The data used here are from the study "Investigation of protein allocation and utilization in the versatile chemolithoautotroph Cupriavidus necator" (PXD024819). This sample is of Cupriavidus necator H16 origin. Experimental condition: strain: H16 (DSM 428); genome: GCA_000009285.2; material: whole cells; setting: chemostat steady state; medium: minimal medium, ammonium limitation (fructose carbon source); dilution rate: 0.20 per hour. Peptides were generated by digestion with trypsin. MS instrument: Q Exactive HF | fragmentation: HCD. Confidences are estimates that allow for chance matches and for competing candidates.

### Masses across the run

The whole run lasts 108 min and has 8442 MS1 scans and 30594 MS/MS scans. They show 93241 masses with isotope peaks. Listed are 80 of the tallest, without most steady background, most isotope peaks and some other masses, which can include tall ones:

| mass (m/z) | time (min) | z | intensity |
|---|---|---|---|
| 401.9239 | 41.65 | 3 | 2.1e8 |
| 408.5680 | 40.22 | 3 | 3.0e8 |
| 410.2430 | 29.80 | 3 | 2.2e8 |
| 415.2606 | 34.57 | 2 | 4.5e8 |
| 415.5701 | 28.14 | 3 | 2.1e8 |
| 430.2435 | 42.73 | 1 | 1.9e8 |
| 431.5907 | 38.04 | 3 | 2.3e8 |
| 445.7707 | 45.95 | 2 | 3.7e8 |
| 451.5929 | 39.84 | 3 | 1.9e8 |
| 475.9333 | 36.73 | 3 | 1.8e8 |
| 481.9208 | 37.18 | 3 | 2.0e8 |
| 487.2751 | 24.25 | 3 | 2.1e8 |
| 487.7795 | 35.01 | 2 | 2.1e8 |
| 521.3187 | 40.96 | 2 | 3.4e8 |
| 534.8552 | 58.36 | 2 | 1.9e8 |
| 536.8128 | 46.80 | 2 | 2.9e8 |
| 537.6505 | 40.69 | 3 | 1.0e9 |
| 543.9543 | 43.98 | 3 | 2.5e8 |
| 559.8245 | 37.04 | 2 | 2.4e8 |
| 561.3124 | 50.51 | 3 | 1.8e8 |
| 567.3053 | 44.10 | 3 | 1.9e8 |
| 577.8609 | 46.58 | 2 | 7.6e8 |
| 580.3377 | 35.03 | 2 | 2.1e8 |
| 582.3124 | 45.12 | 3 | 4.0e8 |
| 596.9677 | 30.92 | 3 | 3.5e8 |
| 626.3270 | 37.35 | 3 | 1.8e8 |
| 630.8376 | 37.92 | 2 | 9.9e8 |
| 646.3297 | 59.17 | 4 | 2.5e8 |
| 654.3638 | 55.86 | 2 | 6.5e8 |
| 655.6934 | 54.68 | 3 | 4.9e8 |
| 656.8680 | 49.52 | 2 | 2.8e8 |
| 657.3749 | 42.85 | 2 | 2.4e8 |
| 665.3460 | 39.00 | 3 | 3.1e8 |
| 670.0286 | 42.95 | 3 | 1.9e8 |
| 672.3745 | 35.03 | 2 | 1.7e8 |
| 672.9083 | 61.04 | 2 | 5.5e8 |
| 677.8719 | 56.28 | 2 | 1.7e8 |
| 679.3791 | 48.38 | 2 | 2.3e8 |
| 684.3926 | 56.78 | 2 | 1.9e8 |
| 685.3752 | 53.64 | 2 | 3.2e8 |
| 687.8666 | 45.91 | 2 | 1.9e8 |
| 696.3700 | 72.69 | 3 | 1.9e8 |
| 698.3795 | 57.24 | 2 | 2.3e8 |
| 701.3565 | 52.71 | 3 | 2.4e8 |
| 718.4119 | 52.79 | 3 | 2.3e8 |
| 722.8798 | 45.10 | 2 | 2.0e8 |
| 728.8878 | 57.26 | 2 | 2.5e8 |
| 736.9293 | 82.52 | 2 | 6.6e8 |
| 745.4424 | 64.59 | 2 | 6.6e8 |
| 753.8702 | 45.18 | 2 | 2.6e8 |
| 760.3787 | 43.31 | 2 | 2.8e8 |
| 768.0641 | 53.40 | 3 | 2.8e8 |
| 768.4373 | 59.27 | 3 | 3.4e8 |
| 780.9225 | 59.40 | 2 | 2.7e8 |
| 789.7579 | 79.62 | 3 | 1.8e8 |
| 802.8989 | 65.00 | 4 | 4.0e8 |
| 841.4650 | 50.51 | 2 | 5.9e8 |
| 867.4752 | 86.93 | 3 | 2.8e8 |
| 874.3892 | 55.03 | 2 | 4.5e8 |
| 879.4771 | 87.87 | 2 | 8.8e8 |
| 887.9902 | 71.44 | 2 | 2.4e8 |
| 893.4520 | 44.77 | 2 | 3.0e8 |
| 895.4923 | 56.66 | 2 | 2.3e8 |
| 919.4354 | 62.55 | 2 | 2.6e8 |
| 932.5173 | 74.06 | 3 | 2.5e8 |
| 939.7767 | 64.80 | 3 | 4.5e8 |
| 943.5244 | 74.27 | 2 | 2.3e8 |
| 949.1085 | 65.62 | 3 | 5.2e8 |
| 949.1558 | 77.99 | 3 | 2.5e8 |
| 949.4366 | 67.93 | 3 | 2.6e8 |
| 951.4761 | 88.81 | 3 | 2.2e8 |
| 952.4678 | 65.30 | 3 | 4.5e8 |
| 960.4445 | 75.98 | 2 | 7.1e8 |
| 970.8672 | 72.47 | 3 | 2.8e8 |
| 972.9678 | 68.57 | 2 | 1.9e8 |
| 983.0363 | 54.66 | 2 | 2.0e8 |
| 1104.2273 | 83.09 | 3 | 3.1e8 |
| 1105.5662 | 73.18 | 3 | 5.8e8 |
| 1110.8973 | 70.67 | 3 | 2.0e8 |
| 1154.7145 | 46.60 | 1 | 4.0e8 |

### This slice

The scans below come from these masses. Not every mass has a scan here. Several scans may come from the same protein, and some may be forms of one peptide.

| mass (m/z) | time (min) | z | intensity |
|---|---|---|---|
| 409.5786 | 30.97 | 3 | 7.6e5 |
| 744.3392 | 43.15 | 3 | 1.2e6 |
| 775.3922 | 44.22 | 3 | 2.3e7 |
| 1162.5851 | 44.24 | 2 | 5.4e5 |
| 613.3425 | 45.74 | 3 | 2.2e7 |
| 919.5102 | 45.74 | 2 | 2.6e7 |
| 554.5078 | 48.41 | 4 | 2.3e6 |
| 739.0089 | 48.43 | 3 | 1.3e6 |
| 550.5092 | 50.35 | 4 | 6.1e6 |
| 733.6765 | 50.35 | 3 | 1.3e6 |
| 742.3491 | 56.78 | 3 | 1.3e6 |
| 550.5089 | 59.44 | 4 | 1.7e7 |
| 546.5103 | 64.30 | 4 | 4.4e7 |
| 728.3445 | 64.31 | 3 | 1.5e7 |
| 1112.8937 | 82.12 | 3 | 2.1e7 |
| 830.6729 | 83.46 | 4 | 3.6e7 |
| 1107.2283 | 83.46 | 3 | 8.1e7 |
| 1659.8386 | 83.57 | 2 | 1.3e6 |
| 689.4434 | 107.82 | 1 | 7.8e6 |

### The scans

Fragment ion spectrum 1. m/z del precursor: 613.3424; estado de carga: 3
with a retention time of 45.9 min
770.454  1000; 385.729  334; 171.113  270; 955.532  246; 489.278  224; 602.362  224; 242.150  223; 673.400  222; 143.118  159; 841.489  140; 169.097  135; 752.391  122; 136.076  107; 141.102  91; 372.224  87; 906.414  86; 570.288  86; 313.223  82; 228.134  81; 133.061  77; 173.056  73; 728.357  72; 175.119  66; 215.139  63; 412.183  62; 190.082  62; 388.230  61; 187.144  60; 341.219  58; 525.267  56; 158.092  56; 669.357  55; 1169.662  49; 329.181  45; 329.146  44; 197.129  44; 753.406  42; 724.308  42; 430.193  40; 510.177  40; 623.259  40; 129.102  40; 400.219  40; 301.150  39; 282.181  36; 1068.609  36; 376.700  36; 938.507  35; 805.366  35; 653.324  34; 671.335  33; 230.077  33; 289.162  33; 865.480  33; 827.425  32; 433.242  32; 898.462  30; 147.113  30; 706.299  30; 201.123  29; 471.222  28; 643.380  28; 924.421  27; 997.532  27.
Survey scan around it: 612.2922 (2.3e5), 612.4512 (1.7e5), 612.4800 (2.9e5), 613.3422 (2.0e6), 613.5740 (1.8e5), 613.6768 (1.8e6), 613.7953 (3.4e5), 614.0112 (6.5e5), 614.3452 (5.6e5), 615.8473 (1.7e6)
Possible sequences:
1. VAAVN[Deamidated]GGVTINAPALTVNR (prob. 95%)
Peak labels:
175.119	y1 +R
289.162	y2 +N
388.230	y3 +V
489.278	y4 +T
602.362	y5 +L
673.400	y6 +A
770.454	y7 +P
385.729	y7++
841.489	y8 +A
955.532	y9 +N
1068.609	y10 +I
1169.662	y11 +T
171.113	b2 +VA
242.150	b3 +A
341.219	b4 +V
570.288	b7 +N[Deamidated]GG
669.357	b8 +V
997.532	b11 +TIN
158.092	y1-NH3
938.507	y9-NH3
752.391	b9-H2O
865.480	b10-H2O
143.118	a2
313.223	a4
141.102	internal-AP-CO
169.097	internal-AP
173.056	internal-N[Deamidated]G
187.144	internal-TI-CO
197.129	internal-TI-H2O
201.123	internal-VT
215.139	internal-TI
228.134	internal-IN
230.077	internal-N[Deamidated]GG
282.181	internal-PAL
329.146	internal-VN[Deamidated]GG
329.181	internal-TIN
400.219	internal-TINA

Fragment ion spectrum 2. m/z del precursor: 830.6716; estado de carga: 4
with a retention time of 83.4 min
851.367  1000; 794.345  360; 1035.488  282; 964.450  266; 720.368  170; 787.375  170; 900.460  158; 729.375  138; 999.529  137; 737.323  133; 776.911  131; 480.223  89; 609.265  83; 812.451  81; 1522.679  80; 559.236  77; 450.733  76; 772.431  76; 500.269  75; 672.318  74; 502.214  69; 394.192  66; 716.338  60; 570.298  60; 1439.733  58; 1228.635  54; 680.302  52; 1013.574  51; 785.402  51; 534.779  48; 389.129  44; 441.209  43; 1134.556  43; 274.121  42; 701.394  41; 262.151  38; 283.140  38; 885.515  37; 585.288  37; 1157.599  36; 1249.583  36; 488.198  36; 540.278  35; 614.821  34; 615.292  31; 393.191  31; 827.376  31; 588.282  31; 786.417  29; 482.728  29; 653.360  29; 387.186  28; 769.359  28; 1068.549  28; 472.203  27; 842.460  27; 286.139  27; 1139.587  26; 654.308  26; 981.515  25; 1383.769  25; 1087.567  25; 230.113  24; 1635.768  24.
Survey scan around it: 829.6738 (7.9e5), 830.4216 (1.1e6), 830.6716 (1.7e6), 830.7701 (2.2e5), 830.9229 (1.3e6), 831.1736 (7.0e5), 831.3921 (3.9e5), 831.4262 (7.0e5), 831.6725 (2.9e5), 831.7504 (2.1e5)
Possible sequences:
1. LC[Carbamidomethyl]GSGLQAIVSAAQTILLGDTDVAIGGGAESMSR isolated at M+1 (prob. 99%)
Peak labels:
262.151	y2 +SR
393.191	y3 +M
480.223	y4 +S
609.265	y5 +E
680.302	y6 +A
737.323	y7 +G
794.345	y8 +G
851.367	y9 +G
964.450	y10 +I
482.728	y10++
1035.488	y11 +A
1134.556	y12 +V
1249.583	y13 +D
1522.679	y16 +GDT
1635.768	y17 +L
274.121	b2 +LC[Carbamidomethyl]
588.282	b6
716.338	b7 +Q
787.375	b8 +A
900.460	b9 +I
999.529	b10 +V
1157.599	b12 +SA
1228.635	b13 +A
769.359	b8-H2O
981.515	b10-H2O
1068.549	b11-H2O
1139.587	b12-H2O
1439.733	b15-H2O
230.113	internal-QT
286.139	internal-LGD
387.186	internal-LGDT
389.129	internal-GDTD

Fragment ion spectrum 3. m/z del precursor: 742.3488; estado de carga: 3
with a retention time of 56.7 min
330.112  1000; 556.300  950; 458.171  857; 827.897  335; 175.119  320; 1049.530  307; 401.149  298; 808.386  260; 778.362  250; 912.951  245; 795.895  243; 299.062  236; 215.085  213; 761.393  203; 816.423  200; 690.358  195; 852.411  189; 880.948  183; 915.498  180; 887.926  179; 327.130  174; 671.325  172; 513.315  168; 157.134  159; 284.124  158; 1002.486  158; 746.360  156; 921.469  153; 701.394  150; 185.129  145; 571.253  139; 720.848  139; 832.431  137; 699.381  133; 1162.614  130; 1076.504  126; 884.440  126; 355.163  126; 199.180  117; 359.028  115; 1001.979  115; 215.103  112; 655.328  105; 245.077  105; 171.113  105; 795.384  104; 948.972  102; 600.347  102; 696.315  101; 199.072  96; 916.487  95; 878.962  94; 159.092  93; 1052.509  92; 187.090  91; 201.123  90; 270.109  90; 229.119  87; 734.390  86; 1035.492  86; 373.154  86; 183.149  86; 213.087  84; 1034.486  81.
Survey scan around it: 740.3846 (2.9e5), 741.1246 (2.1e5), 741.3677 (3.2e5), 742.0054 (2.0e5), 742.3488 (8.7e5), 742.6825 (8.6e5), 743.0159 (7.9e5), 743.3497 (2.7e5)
Possible sequences:
1. [Delta:H(2)C(2)]-MGDAGLVDMM[Oxidation]LGALHDPFHR (prob. 85%)
2. [Delta:H(2)C(2)]-MGDAGLVDM[Oxidation]MLGALHDPFHR (prob. 5%)
The site of the modification is ambiguous.
Peak labels (top candidate):
175.119	y1 +R
556.300	y4 +PFH
671.325	y5 +D
808.386	y6 +H
921.469	y7 +L
1049.530	y9 +GA
1162.614	y10 +L
655.328	y11++ +M[Oxidation]
720.848	y12++ +M
778.362	y13++ +D
827.897	y14++ +V
884.440	y15++ +L
912.951	y16++ +G
1034.486	y19++ +GDA
215.085	b2 +[Delta:H(2)C(2)]-MG
330.112	b3 +D
401.149	b4 +A
458.171	b5 +G
571.253	b6 +L
746.360	y13-CH4SO++
795.895	y14-CH4SO++
880.948	y16-CH4SO++
1002.486	y19-CH4SO++
187.090	a2
373.154	a4
157.134	internal-AL-CO
171.113	internal-GL
185.129	internal-AL
213.087	internal-DP
215.103	internal-VD

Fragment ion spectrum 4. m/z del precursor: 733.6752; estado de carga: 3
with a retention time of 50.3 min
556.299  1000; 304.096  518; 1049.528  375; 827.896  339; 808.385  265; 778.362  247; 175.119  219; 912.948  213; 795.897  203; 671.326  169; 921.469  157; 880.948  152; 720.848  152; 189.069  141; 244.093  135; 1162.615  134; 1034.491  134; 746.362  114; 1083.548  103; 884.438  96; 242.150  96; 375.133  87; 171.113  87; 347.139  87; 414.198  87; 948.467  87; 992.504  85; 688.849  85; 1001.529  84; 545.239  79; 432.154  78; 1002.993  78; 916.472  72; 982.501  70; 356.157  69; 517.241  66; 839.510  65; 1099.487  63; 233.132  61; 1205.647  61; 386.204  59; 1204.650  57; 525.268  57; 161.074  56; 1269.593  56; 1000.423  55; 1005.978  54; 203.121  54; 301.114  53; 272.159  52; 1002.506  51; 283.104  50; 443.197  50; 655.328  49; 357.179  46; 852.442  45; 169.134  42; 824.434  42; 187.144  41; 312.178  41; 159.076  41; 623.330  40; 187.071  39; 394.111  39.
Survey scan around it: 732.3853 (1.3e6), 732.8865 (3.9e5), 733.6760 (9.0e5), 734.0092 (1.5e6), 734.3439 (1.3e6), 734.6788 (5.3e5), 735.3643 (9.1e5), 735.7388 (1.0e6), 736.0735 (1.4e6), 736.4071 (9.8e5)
Compared with scan 3, this peptide measures about 26.02 Da lighter. Recurring here: that scan's y10, y11++, y12++, y13++, y14++, y15++, y16++ and y19++. Shifted by that mass: scan 3's b2 to 189.069, b3 to 304.096, b4 to 375.133, b5 to 432.154, b6 to 545.239.
Possible sequences:
1. MGDAGLVDMM[Oxidation]LGALHDPFHR (prob. 85%)
2. MGDAGLVDM[Oxidation]MLGALHDPFHR (prob. 15%)
The site of the modification is ambiguous.
Peak labels (top candidate):
175.119	y1 +R
312.178	y2 +H
556.299	y4 +PF
671.326	y5 +D
808.385	y6 +H
921.469	y7 +L
992.504	y8 +A
1049.528	y9 +G
525.268	y9++
1162.615	y10 +L
655.328	y11++ +M[Oxidation]
720.848	y12++ +M
778.362	y13++ +D
827.896	y14++ +V
884.438	y15++ +L
912.948	y16++ +G
948.467	y17++ +A
1005.978	y18++ +D
1034.491	y19++ +G
189.069	b2 +MG
304.096	b3 +D
375.133	b4 +A
432.154	b5 +G
545.239	b6 +L
623.330	y11-CH4SO++
688.849	y12-CH4SO++
746.362	y13-CH4SO++
795.897	y14-CH4SO++
852.442	y15-CH4SO++
880.948	y16-CH4SO++
916.472	y17-CH4SO++
161.074	a2
347.139	a4
517.241	a6
159.076	internal-DA-CO
171.113	internal-GL
187.071	internal-DA
242.150	internal-AGL
244.093	internal-GDA
301.114	internal-GDAG
357.179	internal-DAGL
394.111	internal-DMM[Oxidation]

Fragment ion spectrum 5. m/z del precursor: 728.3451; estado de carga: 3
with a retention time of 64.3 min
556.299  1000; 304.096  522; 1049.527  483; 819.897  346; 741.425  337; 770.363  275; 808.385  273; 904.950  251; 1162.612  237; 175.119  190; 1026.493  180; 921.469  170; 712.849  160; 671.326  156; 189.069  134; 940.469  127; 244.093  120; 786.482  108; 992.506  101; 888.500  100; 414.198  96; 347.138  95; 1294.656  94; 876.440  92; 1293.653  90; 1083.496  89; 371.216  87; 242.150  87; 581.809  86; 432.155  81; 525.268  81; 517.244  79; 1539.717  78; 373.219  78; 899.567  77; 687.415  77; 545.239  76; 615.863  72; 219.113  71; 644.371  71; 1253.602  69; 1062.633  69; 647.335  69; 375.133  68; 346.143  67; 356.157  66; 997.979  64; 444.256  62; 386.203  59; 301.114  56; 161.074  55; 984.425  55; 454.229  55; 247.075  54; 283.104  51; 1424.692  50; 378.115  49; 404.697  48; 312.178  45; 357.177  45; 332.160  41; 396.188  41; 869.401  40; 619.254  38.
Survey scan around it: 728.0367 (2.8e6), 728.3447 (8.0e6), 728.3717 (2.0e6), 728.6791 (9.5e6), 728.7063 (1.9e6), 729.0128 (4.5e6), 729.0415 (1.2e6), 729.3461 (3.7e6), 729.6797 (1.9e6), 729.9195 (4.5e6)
Compared with scan 4, the neutral mass is about 15.99 Da lighter. The peaks in common include scan 4's y4, y5, y6, y7, y8, y9, y9++ and y10. Shifted by that mass, divided by the ion's charge: scan 4's y11++ to 647.335, y12++ to 712.849, y13++ to 770.363, y14++ to 819.897, y15++ to 876.440.
Possible sequences:
1. MGDAGLVDMMLGALHDPFHR (prob. 99%)
Peak labels:
175.119	y1 +R
312.178	y2 +H
556.299	y4 +PF
671.326	y5 +D
808.385	y6 +H
404.697	y6++
921.469	y7 +L
992.506	y8 +A
1049.527	y9 +G
525.268	y9++
1162.612	y10 +L
581.809	y10++
1293.653	y11 +M
647.335	y11++
1424.692	y12 +M
712.849	y12++
1539.717	y13 +D
770.363	y13++
819.897	y14++ +V
876.440	y15++ +L
904.950	y16++ +G
940.469	y17++ +A
997.979	y18++ +D
1026.493	y19++ +G
189.069	b2 +MG
304.096	b3 +D
375.133	b4 +A
432.155	b5 +G
545.239	b6 +L
161.074	a2
347.138	a4
517.244	a6
242.150	internal-AGL
244.093	internal-GDA
247.075	internal-DM
301.114	internal-GDAG
346.143	internal-VDM
357.177	internal-DAGL
378.115	internal-DMM
1294.656	y11 isotope

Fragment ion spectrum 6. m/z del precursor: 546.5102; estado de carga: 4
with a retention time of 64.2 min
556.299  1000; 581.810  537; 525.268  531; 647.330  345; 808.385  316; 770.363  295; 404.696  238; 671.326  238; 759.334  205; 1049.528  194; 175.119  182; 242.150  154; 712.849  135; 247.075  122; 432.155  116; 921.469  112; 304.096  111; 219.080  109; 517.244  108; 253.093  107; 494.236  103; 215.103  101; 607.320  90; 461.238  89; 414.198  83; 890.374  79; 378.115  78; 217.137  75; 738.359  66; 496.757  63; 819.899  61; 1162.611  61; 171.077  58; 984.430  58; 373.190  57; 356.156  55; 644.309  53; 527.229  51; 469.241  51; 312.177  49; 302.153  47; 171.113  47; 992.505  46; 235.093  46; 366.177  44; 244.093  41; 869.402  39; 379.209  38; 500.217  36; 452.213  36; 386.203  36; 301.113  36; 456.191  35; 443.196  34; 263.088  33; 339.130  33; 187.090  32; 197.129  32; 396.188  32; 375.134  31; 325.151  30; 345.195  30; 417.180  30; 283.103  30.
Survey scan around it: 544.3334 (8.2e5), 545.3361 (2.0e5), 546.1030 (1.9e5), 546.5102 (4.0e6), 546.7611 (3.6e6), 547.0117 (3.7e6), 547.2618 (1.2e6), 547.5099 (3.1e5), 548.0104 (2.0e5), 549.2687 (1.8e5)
The same neutral mass as scan 5, in a different charge state and at about the same time. The peaks in common include scan 5's y9, y9++, y10, y10++, y11++, y12++, y13++ and y14++.
Possible sequences:
1. MGDAGLVDMMLGALHDPFHR (prob. 99%)
Peak labels:
175.119	y1 +R
312.177	y2 +H
556.299	y4 +PF
671.326	y5 +D
808.385	y6 +H
404.696	y6++
921.469	y7 +L
461.238	y7++
992.505	y8 +A
496.757	y8++
1049.528	y9 +G
525.268	y9++
1162.611	y10 +L
581.810	y10++
647.330	y11++ +M
712.849	y12++ +M
770.363	y13++ +D
819.899	y14++ +V
304.096	b3 +MGD
375.134	b4 +A
432.155	b5 +G
644.309	b7 +LV
759.334	b8 +D
890.374	b9 +M
527.229	b6-H2O
171.113	internal-GL
215.103	internal-VD
219.080	internal-DM-CO
235.093	internal-MM-CO
242.150	internal-AGL
244.093	internal-GDA
247.075	internal-DM
253.093	internal-HD
263.088	internal-MM
301.113	internal-GDAG
302.153	internal-MLG
366.177	internal-LHD
373.190	internal-MLGA
378.115	internal-DMM
379.209	internal-GALH

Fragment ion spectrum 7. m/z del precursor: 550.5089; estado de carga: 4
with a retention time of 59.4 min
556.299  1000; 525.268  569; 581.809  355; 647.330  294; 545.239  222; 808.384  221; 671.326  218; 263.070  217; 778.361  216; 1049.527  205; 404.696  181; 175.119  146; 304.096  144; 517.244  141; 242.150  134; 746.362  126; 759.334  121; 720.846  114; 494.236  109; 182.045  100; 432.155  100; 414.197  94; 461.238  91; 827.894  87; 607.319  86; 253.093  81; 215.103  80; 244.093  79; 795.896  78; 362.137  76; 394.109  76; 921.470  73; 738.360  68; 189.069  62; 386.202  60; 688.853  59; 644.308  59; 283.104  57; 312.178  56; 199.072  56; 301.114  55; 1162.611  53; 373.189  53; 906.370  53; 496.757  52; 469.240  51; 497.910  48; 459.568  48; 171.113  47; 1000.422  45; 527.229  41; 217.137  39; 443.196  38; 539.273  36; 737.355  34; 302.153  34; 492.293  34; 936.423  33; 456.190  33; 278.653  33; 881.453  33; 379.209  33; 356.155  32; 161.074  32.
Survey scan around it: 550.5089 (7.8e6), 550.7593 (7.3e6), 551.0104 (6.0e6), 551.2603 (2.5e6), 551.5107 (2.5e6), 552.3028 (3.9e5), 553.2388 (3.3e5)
The same neutral mass as scan 4, in a different charge state, but 9 min later. A modification may sit on another residue here, which would move the fragments between the two sites. Recurring here: that scan's y6, y7, y9, y9++, y10, y12++, y13++ and y14++.
Possible sequences:
1. MGDAGLVDM[Oxidation]MLGALHDPFHR (prob. 98%)
Peak labels:
175.119	y1 +R
312.178	y2 +H
556.299	y4 +PF
278.653	y4++
671.326	y5 +D
808.384	y6 +H
404.696	y6++
921.470	y7 +L
461.238	y7++
496.757	y8++ +A
1049.527	y9 +G
525.268	y9++
1162.611	y10 +L
581.809	y10++
647.330	y11++ +M
720.846	y12++ +M[Oxidation]
778.361	y13++ +D
827.894	y14++ +V
189.069	b2 +MG
304.096	b3 +D
432.155	b5 +AG
545.239	b6 +L
644.308	b7 +V
759.334	b8 +D
906.370	b9 +M[Oxidation]
539.273	y4-NH3
688.853	y12-CH4SO++
746.362	y13-CH4SO++
795.896	y14-CH4SO++
527.229	b6-H2O
161.074	a2
517.244	a6
171.113	internal-GL
215.103	internal-VD
242.150	internal-AGL
244.093	internal-GDA
253.093	internal-HD
263.070	internal-DM[Oxidation]
301.114	internal-GDAG
302.153	internal-MLG
362.137	internal-VDM[Oxidation]
373.189	internal-MLGA
379.209	internal-GALH
394.109	internal-DM[Oxidation]M

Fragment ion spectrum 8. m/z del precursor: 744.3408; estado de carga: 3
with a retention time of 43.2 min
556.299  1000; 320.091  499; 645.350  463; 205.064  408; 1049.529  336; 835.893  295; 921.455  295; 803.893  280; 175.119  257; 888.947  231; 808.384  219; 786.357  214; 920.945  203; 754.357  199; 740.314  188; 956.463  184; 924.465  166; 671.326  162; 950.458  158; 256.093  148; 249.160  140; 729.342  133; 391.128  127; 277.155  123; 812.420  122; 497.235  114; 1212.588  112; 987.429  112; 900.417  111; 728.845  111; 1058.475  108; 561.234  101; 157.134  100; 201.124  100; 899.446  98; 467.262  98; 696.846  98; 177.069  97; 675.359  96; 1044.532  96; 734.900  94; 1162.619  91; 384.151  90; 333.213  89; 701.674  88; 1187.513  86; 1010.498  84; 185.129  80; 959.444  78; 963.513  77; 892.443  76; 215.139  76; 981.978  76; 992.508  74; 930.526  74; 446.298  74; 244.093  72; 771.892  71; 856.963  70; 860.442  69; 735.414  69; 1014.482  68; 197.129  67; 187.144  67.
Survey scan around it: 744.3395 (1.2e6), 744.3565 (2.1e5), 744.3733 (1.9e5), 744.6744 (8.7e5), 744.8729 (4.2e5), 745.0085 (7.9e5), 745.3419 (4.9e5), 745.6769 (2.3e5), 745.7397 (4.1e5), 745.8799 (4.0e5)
Possible sequences:
1. M[Oxidation]GDAGLVDMM[Dioxidation]LGALHDPFHR (prob. 45%)
2. M[Oxidation]GDAGLVDM[Dioxidation]MLGALHDPFHR (prob. 45%)
The site of the modification is ambiguous.
Peak labels (top candidate):
175.119	y1 +R
556.299	y4 +PFH
671.326	y5 +D
808.384	y6 +H
992.508	y8 +AL
1049.529	y9 +G
1162.619	y10 +L
728.845	y12++ +MM[Dioxidation]
786.357	y13++ +D
835.893	y14++ +V
892.443	y15++ +L
920.945	y16++ +G
956.463	y17++ +A
205.064	b2 +M[Oxidation]G
320.091	b3 +D
391.128	b4 +A
561.234	b6 +GL
256.093	b3-CH4SO
384.151	b5-CH4SO
497.235	b6-CH4SO
177.069	a2
157.134	internal-AL-CO
185.129	internal-AL
244.093	internal-GDA
729.342	y12++ isotope

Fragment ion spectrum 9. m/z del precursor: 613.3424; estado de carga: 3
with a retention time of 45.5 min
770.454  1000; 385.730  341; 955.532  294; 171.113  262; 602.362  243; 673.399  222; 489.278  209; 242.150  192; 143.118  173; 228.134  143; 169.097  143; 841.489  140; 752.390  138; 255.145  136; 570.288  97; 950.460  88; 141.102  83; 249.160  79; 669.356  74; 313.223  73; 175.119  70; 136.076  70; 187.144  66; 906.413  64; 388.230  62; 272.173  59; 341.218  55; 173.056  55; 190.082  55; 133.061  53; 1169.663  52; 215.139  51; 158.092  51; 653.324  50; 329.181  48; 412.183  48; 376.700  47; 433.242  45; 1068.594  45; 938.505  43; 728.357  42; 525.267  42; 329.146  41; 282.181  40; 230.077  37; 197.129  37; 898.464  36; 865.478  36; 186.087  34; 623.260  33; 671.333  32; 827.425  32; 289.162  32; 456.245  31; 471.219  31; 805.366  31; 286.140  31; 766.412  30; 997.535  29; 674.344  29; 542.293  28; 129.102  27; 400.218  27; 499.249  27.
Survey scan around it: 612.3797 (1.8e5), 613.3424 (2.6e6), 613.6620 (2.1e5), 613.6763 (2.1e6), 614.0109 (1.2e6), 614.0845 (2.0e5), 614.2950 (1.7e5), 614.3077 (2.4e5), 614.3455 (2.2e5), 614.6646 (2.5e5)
Same precursor as scan 1 and at about the same time. Recurring here: scan 1's y4, y5, y6, y7, y7++, y8, y9 and y11.
Possible sequences:
1. VAAVN[Deamidated]GGVTINAPALTVNR (prob. 98%)
Peak labels:
175.119	y1 +R
289.162	y2 +N
388.230	y3 +V
489.278	y4 +T
602.362	y5 +L
673.399	y6 +A
770.454	y7 +P
385.730	y7++
841.489	y8 +A
955.532	y9 +N
1169.663	y11 +TI
171.113	b2 +VA
242.150	b3 +A
341.218	b4 +V
456.245	b5 +N[Deamidated]
570.288	b7 +GG
669.356	b8 +V
997.535	b11 +TIN
158.092	y1-NH3
938.505	y9-NH3
752.390	b9-H2O
865.478	b10-H2O
143.118	a2
313.223	a4
542.293	a7
141.102	internal-AP-CO
169.097	internal-AP
173.056	internal-N[Deamidated]G
186.087	internal-NA
187.144	internal-TI-CO
197.129	internal-TI-H2O
215.139	internal-TI
228.134	internal-IN
230.077	internal-N[Deamidated]GG
282.181	internal-PAL
286.140	internal-AVN[Deamidated]
329.146	internal-VN[Deamidated]GG
329.181	internal-TIN
400.218	internal-TINA

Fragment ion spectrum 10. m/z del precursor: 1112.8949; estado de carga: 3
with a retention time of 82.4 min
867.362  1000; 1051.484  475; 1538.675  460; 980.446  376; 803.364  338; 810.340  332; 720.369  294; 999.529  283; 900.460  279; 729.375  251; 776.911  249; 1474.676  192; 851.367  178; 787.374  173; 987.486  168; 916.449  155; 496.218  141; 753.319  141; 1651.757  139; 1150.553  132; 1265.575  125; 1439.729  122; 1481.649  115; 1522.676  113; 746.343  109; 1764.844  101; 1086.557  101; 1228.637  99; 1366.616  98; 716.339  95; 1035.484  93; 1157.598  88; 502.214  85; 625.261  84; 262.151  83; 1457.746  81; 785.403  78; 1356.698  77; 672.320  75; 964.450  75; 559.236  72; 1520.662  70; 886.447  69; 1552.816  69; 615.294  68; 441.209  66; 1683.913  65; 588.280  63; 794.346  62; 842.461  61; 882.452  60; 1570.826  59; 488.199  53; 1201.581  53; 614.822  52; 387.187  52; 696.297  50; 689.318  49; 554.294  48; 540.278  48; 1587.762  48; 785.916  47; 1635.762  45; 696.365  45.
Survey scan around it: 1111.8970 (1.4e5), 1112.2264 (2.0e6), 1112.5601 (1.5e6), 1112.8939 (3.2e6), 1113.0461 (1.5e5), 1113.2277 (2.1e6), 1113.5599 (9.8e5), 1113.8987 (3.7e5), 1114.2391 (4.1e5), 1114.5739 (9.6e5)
Possible sequences:
1. LC[Carbamidomethyl]GSGLQAIVSAAQTILLGDTDVAIGGGAESM[Oxidation]SR isolated at M+2 (prob. 99%)
Peak labels:
262.151	y2 +SR
496.218	y4 +SM[Oxidation]
625.261	y5 +E
696.297	y6 +A
753.319	y7 +G
810.340	y8 +G
867.362	y9 +G
980.446	y10 +I
1051.484	y11 +A
1150.553	y12 +V
1265.575	y13 +D
1366.616	y14 +T
1481.649	y15 +D
1538.675	y16 +G
1651.757	y17 +L
1764.844	y18 +L
588.280	b6
716.339	b7 +Q
787.374	b8 +A
900.460	b9 +I
999.529	b10 +V
1086.557	b11 +S
1157.598	b12 +A
1228.637	b13 +A
1356.698	b14 +Q
1457.746	b15 +T
1570.826	b16 +I
1683.913	b17 +L
689.318	y7-CH4SO
746.343	y8-CH4SO
803.364	y9-CH4SO
916.449	y10-CH4SO
987.486	y11-CH4SO
1201.581	y13-CH4SO
1474.676	y16-CH4SO
1520.662	y16-H2O
1587.762	y17-CH4SO
882.452	b9-H2O
1439.729	b15-H2O
1552.816	b16-H2O
387.187	internal-LGDT

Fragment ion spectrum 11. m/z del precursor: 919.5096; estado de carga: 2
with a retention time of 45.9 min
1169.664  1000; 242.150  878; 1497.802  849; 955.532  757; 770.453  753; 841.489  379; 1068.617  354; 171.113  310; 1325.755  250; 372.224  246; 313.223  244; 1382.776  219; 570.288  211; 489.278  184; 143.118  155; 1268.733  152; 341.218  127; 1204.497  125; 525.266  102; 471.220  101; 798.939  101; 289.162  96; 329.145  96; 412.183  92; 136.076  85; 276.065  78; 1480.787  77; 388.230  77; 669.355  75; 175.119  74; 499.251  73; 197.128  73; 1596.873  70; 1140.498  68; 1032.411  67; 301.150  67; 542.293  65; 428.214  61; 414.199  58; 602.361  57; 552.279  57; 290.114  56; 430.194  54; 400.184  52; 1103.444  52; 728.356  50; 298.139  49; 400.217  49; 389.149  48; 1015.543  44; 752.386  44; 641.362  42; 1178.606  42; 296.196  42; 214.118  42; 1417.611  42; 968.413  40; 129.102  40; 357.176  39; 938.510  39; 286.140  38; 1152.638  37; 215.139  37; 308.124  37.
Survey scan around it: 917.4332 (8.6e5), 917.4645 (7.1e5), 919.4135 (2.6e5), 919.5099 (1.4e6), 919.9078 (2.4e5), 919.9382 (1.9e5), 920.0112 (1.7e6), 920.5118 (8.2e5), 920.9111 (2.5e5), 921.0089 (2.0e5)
The same neutral mass as scan 1, in a different charge state and at about the same time. Recurring here: that scan's y3, y4, y5, y7, y8, y9, y10 and y11.
Possible sequences:
1. VAAVN[Deamidated]GGVTINAPALTVNR (prob. 99%)
Peak labels:
175.119	y1 +R
289.162	y2 +N
388.230	y3 +V
489.278	y4 +T
602.361	y5 +L
770.453	y7 +PA
841.489	y8 +A
955.532	y9 +N
1068.617	y10 +I
1169.664	y11 +T
1268.733	y12 +V
1325.755	y13 +G
1382.776	y14 +G
1497.802	y15 +N[Deamidated]
1596.873	y16 +V
798.939	y16++
171.113	b2 +VA
242.150	b3 +A
341.218	b4 +V
570.288	b7 +N[Deamidated]GG
669.355	b8 +V
938.510	y9-NH3
1152.638	y11-NH3
1480.787	y15-NH3
552.279	b7-H2O
143.118	a2
313.223	a4
542.293	a7
641.362	a8
197.128	internal-TI-H2O
214.118	internal-VN
215.139	internal-TI
286.140	internal-AVN[Deamidated]
329.145	internal-VN[Deamidated]GG
357.176	internal-AAVN[Deamidated]
400.217	internal-TINA

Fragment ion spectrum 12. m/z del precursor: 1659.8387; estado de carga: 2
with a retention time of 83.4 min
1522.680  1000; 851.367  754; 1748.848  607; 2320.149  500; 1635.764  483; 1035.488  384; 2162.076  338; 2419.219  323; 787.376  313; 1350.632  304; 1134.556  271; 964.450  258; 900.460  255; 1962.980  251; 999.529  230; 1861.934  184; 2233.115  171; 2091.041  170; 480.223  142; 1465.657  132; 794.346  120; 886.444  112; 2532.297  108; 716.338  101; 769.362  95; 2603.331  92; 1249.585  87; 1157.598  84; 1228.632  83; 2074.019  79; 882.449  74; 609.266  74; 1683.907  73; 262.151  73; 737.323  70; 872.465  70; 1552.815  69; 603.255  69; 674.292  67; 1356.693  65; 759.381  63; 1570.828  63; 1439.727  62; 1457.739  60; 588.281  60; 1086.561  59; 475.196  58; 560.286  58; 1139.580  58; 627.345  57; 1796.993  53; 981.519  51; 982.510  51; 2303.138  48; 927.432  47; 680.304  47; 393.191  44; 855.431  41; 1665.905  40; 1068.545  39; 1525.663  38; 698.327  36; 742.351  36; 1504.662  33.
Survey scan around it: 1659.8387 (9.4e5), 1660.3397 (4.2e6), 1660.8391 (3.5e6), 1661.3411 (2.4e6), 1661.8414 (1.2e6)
Possible sequences:
1. LC[Carbamidomethyl]GSGLQAIVSAAQTILLGDTDVAIGGGAESMSR (prob. 99%)
Peak labels:
262.151	y2 +SR
393.191	y3 +M
480.223	y4 +S
609.266	y5 +E
680.304	y6 +A
737.323	y7 +G
794.346	y8 +G
851.367	y9 +G
964.450	y10 +I
1035.488	y11 +A
1134.556	y12 +V
1249.585	y13 +D
1350.632	y14 +T
1465.657	y15 +D
1522.680	y16 +G
1635.764	y17 +L
1748.848	y18 +L
1861.934	y19 +I
1962.980	y20 +T
2091.041	y21 +Q
2162.076	y22 +A
2233.115	y23 +A
2320.149	y24 +S
2419.219	y25 +V
2532.297	y26 +I
2603.331	y27 +A
475.196	b5
588.281	b6 +L
716.338	b7 +Q
787.376	b8 +A
900.460	b9 +I
999.529	b10 +V
1086.561	b11 +S
1157.598	b12 +A
1228.632	b13 +A
1356.693	b14 +Q
1457.739	b15 +T
1570.828	b16 +I
1683.907	b17 +L
1796.993	b18 +L
1504.662	y16-H2O
2074.019	y21-NH3
698.327	b7-H2O
769.362	b8-H2O
882.449	b9-H2O
981.519	b10-H2O
982.510	b10-NH3
1068.545	b11-H2O
1139.580	b12-H2O
1439.727	b15-H2O
1552.815	b16-H2O
1665.905	b17-H2O
560.286	a6
759.381	a8
872.465	a9

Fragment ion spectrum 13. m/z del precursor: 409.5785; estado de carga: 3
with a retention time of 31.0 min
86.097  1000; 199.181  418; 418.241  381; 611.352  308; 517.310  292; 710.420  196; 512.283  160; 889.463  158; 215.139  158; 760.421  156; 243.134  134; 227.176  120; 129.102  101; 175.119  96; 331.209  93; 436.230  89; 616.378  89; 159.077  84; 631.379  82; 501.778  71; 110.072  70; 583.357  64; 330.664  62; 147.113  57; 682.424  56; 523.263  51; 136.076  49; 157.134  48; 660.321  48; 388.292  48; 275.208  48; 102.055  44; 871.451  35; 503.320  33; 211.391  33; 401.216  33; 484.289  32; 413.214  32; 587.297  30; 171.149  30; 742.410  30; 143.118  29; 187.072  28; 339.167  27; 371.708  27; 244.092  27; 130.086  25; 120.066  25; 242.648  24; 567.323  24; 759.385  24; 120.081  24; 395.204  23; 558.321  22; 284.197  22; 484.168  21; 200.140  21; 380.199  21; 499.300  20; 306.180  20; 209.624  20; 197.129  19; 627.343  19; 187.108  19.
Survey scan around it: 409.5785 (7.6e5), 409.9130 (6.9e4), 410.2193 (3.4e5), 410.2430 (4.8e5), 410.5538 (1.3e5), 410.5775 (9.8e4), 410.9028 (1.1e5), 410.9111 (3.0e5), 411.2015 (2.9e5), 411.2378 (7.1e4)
Possible sequences:
1. [Delta:H(2)C(2)]-TREVVVVSGVR (prob. 55%)
2. another sequence or form (prob. 45%)
Peak labels:
175.119	y1 +R
331.209	y3 +GV
418.241	y4 +S
209.624	y4++
517.310	y5 +V
616.378	y6 +V
413.214	b3 +[Delta:H(2)C(2)]-TRE
512.283	b4 +V
611.352	b5 +V
306.180	b5++
710.420	b6 +V
401.216	y4-NH3
499.300	y5-H2O
395.204	b3-H2O
484.289	a4
583.357	a5
682.424	a6
102.055	immonium E

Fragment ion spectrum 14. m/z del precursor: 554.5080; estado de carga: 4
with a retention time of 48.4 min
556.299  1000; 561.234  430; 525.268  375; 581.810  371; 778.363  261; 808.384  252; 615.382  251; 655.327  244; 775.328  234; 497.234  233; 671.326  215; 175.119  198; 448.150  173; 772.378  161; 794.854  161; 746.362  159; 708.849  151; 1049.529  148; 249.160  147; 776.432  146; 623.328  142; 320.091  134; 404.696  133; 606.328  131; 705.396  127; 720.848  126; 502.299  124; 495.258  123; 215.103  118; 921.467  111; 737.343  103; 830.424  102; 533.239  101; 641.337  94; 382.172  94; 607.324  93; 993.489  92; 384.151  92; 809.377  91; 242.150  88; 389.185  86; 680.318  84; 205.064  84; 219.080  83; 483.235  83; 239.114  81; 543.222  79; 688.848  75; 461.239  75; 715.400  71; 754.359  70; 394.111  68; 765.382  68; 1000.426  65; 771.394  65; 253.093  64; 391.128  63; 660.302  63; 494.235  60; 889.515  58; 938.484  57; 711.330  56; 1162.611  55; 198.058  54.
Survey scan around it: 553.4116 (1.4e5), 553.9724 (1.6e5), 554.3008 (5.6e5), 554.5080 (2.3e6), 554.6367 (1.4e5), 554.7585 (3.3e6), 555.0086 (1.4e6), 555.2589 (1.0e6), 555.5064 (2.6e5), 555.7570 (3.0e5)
Relative to scan 7, the neutral mass is about 16.00 Da heavier. The peaks in common include scan 7's y7, y7++, y9, y9++, y10, y10++, y12++ and y13++. Shifted by that mass: scan 7's b2 to 205.064, b3 to 320.091, b5 to 448.150, b6 to 561.234, b7 to 660.302.
Possible sequences:
1. M[Oxidation]GDAGLVDMM[Oxidation]LGALHDPFHR (prob. 95%)
Peak labels:
175.119	y1 +R
556.299	y4 +PFH
671.326	y5 +D
808.384	y6 +H
404.696	y6++
921.467	y7 +L
461.239	y7++
1049.529	y9 +GA
525.268	y9++
1162.611	y10 +L
581.810	y10++
655.327	y11++ +M[Oxidation]
720.848	y12++ +M
778.363	y13++ +D
205.064	b2 +M[Oxidation]G
320.091	b3 +D
391.128	b4 +A
448.150	b5 +G
561.234	b6 +L
660.302	b7 +V
775.328	b8 +D
623.328	y11-CH4SO++
688.848	y12-CH4SO++
746.362	y13-CH4SO++
384.151	b5-CH4SO
497.234	b6-CH4SO
543.222	b6-H2O
711.330	b8-CH4SO
533.239	a6
215.103	internal-VD
242.150	internal-AGL
253.093	internal-HD
389.185	internal-M[Oxidation]LGA
394.111	internal-DMM[Oxidation]

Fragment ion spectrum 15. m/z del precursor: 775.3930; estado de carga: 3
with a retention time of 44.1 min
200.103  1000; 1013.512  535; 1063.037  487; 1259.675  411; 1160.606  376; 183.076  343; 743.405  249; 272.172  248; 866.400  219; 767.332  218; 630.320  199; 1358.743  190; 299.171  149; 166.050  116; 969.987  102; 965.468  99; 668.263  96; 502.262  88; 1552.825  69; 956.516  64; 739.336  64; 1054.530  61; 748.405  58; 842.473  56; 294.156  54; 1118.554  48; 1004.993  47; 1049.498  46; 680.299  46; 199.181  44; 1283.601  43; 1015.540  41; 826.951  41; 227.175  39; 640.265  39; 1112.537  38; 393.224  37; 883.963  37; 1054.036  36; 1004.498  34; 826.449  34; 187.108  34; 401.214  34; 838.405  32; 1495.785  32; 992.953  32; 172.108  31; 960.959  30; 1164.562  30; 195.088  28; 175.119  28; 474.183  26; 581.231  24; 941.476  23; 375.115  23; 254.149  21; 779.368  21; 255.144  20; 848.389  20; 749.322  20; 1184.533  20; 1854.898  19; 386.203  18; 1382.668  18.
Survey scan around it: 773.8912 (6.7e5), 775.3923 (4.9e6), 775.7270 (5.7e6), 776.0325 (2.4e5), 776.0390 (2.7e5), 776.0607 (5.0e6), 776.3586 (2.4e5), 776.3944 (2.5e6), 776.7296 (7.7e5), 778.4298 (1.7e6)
Possible sequences:
1. AQVSGDDVGHVVFGNVIQTEPR (prob. 99%)
Peak labels:
175.119	y1 +R
272.172	y2 +P
401.214	y3 +E
502.262	y4 +T
630.320	y5 +Q
743.405	y6 +I
842.473	y7 +V
956.516	y8 +N
1160.606	y10 +FG
1259.675	y11 +V
1358.743	y12 +V
748.405	y13++ +H
1552.825	y14 +G
826.449	y15++ +V
883.963	y16++ +D
941.476	y17++ +D
969.987	y18++ +G
1013.512	y19++ +S
1063.037	y20++ +V
200.103	b2 +AQ
299.171	b3 +V
386.203	b4 +S
1164.562	b12
255.144	y2-NH3
1004.498	y19-H2O++
1004.993	y19-NH3++
1054.036	y20-H2O++
1054.530	y20-NH3++
1118.554	y21-NH3++
183.076	b2-NH3
172.108	a2
187.108	internal-VS
195.088	internal-GH
294.156	internal-VGH
375.115	internal-SGDD
393.224	internal-VGHV
826.951	y15++ isotope

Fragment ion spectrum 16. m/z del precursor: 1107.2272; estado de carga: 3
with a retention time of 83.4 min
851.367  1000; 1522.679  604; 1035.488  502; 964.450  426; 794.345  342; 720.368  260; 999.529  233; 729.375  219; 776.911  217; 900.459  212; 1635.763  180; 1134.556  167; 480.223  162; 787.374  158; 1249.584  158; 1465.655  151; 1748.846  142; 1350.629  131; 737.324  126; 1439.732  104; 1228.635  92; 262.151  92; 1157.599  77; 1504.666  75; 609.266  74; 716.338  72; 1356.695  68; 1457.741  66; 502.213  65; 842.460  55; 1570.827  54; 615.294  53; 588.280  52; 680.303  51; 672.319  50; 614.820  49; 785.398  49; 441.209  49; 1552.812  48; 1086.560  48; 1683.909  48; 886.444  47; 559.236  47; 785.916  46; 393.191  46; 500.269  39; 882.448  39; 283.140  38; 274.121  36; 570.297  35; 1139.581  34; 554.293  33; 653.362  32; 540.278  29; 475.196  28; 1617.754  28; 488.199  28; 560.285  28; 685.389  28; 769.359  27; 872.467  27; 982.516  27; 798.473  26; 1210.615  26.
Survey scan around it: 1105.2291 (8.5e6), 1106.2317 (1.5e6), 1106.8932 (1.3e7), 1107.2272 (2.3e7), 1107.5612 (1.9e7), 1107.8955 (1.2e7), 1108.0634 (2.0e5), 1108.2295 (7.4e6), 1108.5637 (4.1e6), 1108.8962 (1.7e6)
Possible sequences:
1. LC[Carbamidomethyl]GSGLQAIVSAAQTILLGDTDVAIGGGAESMSR isolated at M+1 (prob. 99%)
Peak labels:
262.151	y2 +SR
393.191	y3 +M
480.223	y4 +S
609.266	y5 +E
680.303	y6 +A
737.324	y7 +G
794.345	y8 +G
851.367	y9 +G
964.450	y10 +I
1035.488	y11 +A
1134.556	y12 +V
1249.584	y13 +D
1350.629	y14 +T
1465.655	y15 +D
1522.679	y16 +G
1635.763	y17 +L
1748.846	y18 +L
274.121	b2 +LC[Carbamidomethyl]
475.196	b5 +GSG
588.280	b6 +L
716.338	b7 +Q
787.374	b8 +A
900.459	b9 +I
999.529	b10 +V
1086.560	b11 +S
1157.599	b12 +A
1228.635	b13 +A
1356.695	b14 +Q
1457.741	b15 +T
1570.827	b16 +I
1683.909	b17 +L
1504.666	y16-H2O
1617.754	y17-H2O
769.359	b8-H2O
882.448	b9-H2O
1139.581	b12-H2O
1210.615	b13-H2O
1439.732	b15-H2O
1552.812	b16-H2O
560.285	a6
872.467	a9

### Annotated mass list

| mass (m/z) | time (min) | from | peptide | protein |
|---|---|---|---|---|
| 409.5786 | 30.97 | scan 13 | [Delta:H(2)C(2)]-TREVVVVSGVR (uncertain) | bktB, if the peptide is right |
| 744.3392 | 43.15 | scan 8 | M[Oxidation]GDAGLVDMM[Dioxidation]LGALHDPFHR (site uncertain) | bktB |
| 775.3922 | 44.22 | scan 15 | AQVSGDDVGHVVFGNVIQTEPR | bktB |
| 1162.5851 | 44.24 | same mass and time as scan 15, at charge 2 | AQVSGDDVGHVVFGNVIQTEPR | bktB |
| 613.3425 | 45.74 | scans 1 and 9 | VAAVN[Deamidated]GGVTINAPALTVNR | bktB |
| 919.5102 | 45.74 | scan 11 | VAAVN[Deamidated]GGVTINAPALTVNR | bktB |
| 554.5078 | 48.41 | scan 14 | M[Oxidation]GDAGLVDMM[Oxidation]LGALHDPFHR | bktB |
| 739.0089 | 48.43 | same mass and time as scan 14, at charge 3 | M[Oxidation]GDAGLVDMM[Oxidation]LGALHDPFHR | bktB |
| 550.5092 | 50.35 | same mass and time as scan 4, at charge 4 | MGDAGLVDMM[Oxidation]LGALHDPFHR (site uncertain) | bktB |
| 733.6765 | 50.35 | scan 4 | MGDAGLVDMM[Oxidation]LGALHDPFHR (site uncertain) | bktB |
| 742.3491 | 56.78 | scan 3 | [Delta:H(2)C(2)]-MGDAGLVDMM[Oxidation]LGALHDPFHR (site uncertain) | bktB |
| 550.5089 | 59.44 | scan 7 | MGDAGLVDM[Oxidation]MLGALHDPFHR | bktB |
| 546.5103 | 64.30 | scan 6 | MGDAGLVDMMLGALHDPFHR | bktB |
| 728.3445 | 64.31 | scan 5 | MGDAGLVDMMLGALHDPFHR | bktB |
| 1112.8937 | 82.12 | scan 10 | LC[Carbamidomethyl]GSGLQAIVSAAQTILLGDTDVAIGGGAESM[Oxidation]SR isolated at M+2 | bktB |
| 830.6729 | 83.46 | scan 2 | LC[Carbamidomethyl]GSGLQAIVSAAQTILLGDTDVAIGGGAESMSR isolated at M+1 | bktB |
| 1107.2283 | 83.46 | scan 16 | LC[Carbamidomethyl]GSGLQAIVSAAQTILLGDTDVAIGGGAESMSR isolated at M+1 | bktB |
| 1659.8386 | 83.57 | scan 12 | LC[Carbamidomethyl]GSGLQAIVSAAQTILLGDTDVAIGGGAESMSR | bktB |
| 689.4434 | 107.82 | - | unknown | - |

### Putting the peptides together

- Scans 1, 2, 3, 4, 5, 6, 7, 8, 9, 10, 11, 12, 14, 15 and 16: 4 peptides of Beta-ketothiolase BktB (bktB, Q0KBP1). These scans cover residues 42-63, 70-122 and 136-155 of its 394 residues. Scan 13 may belong here too.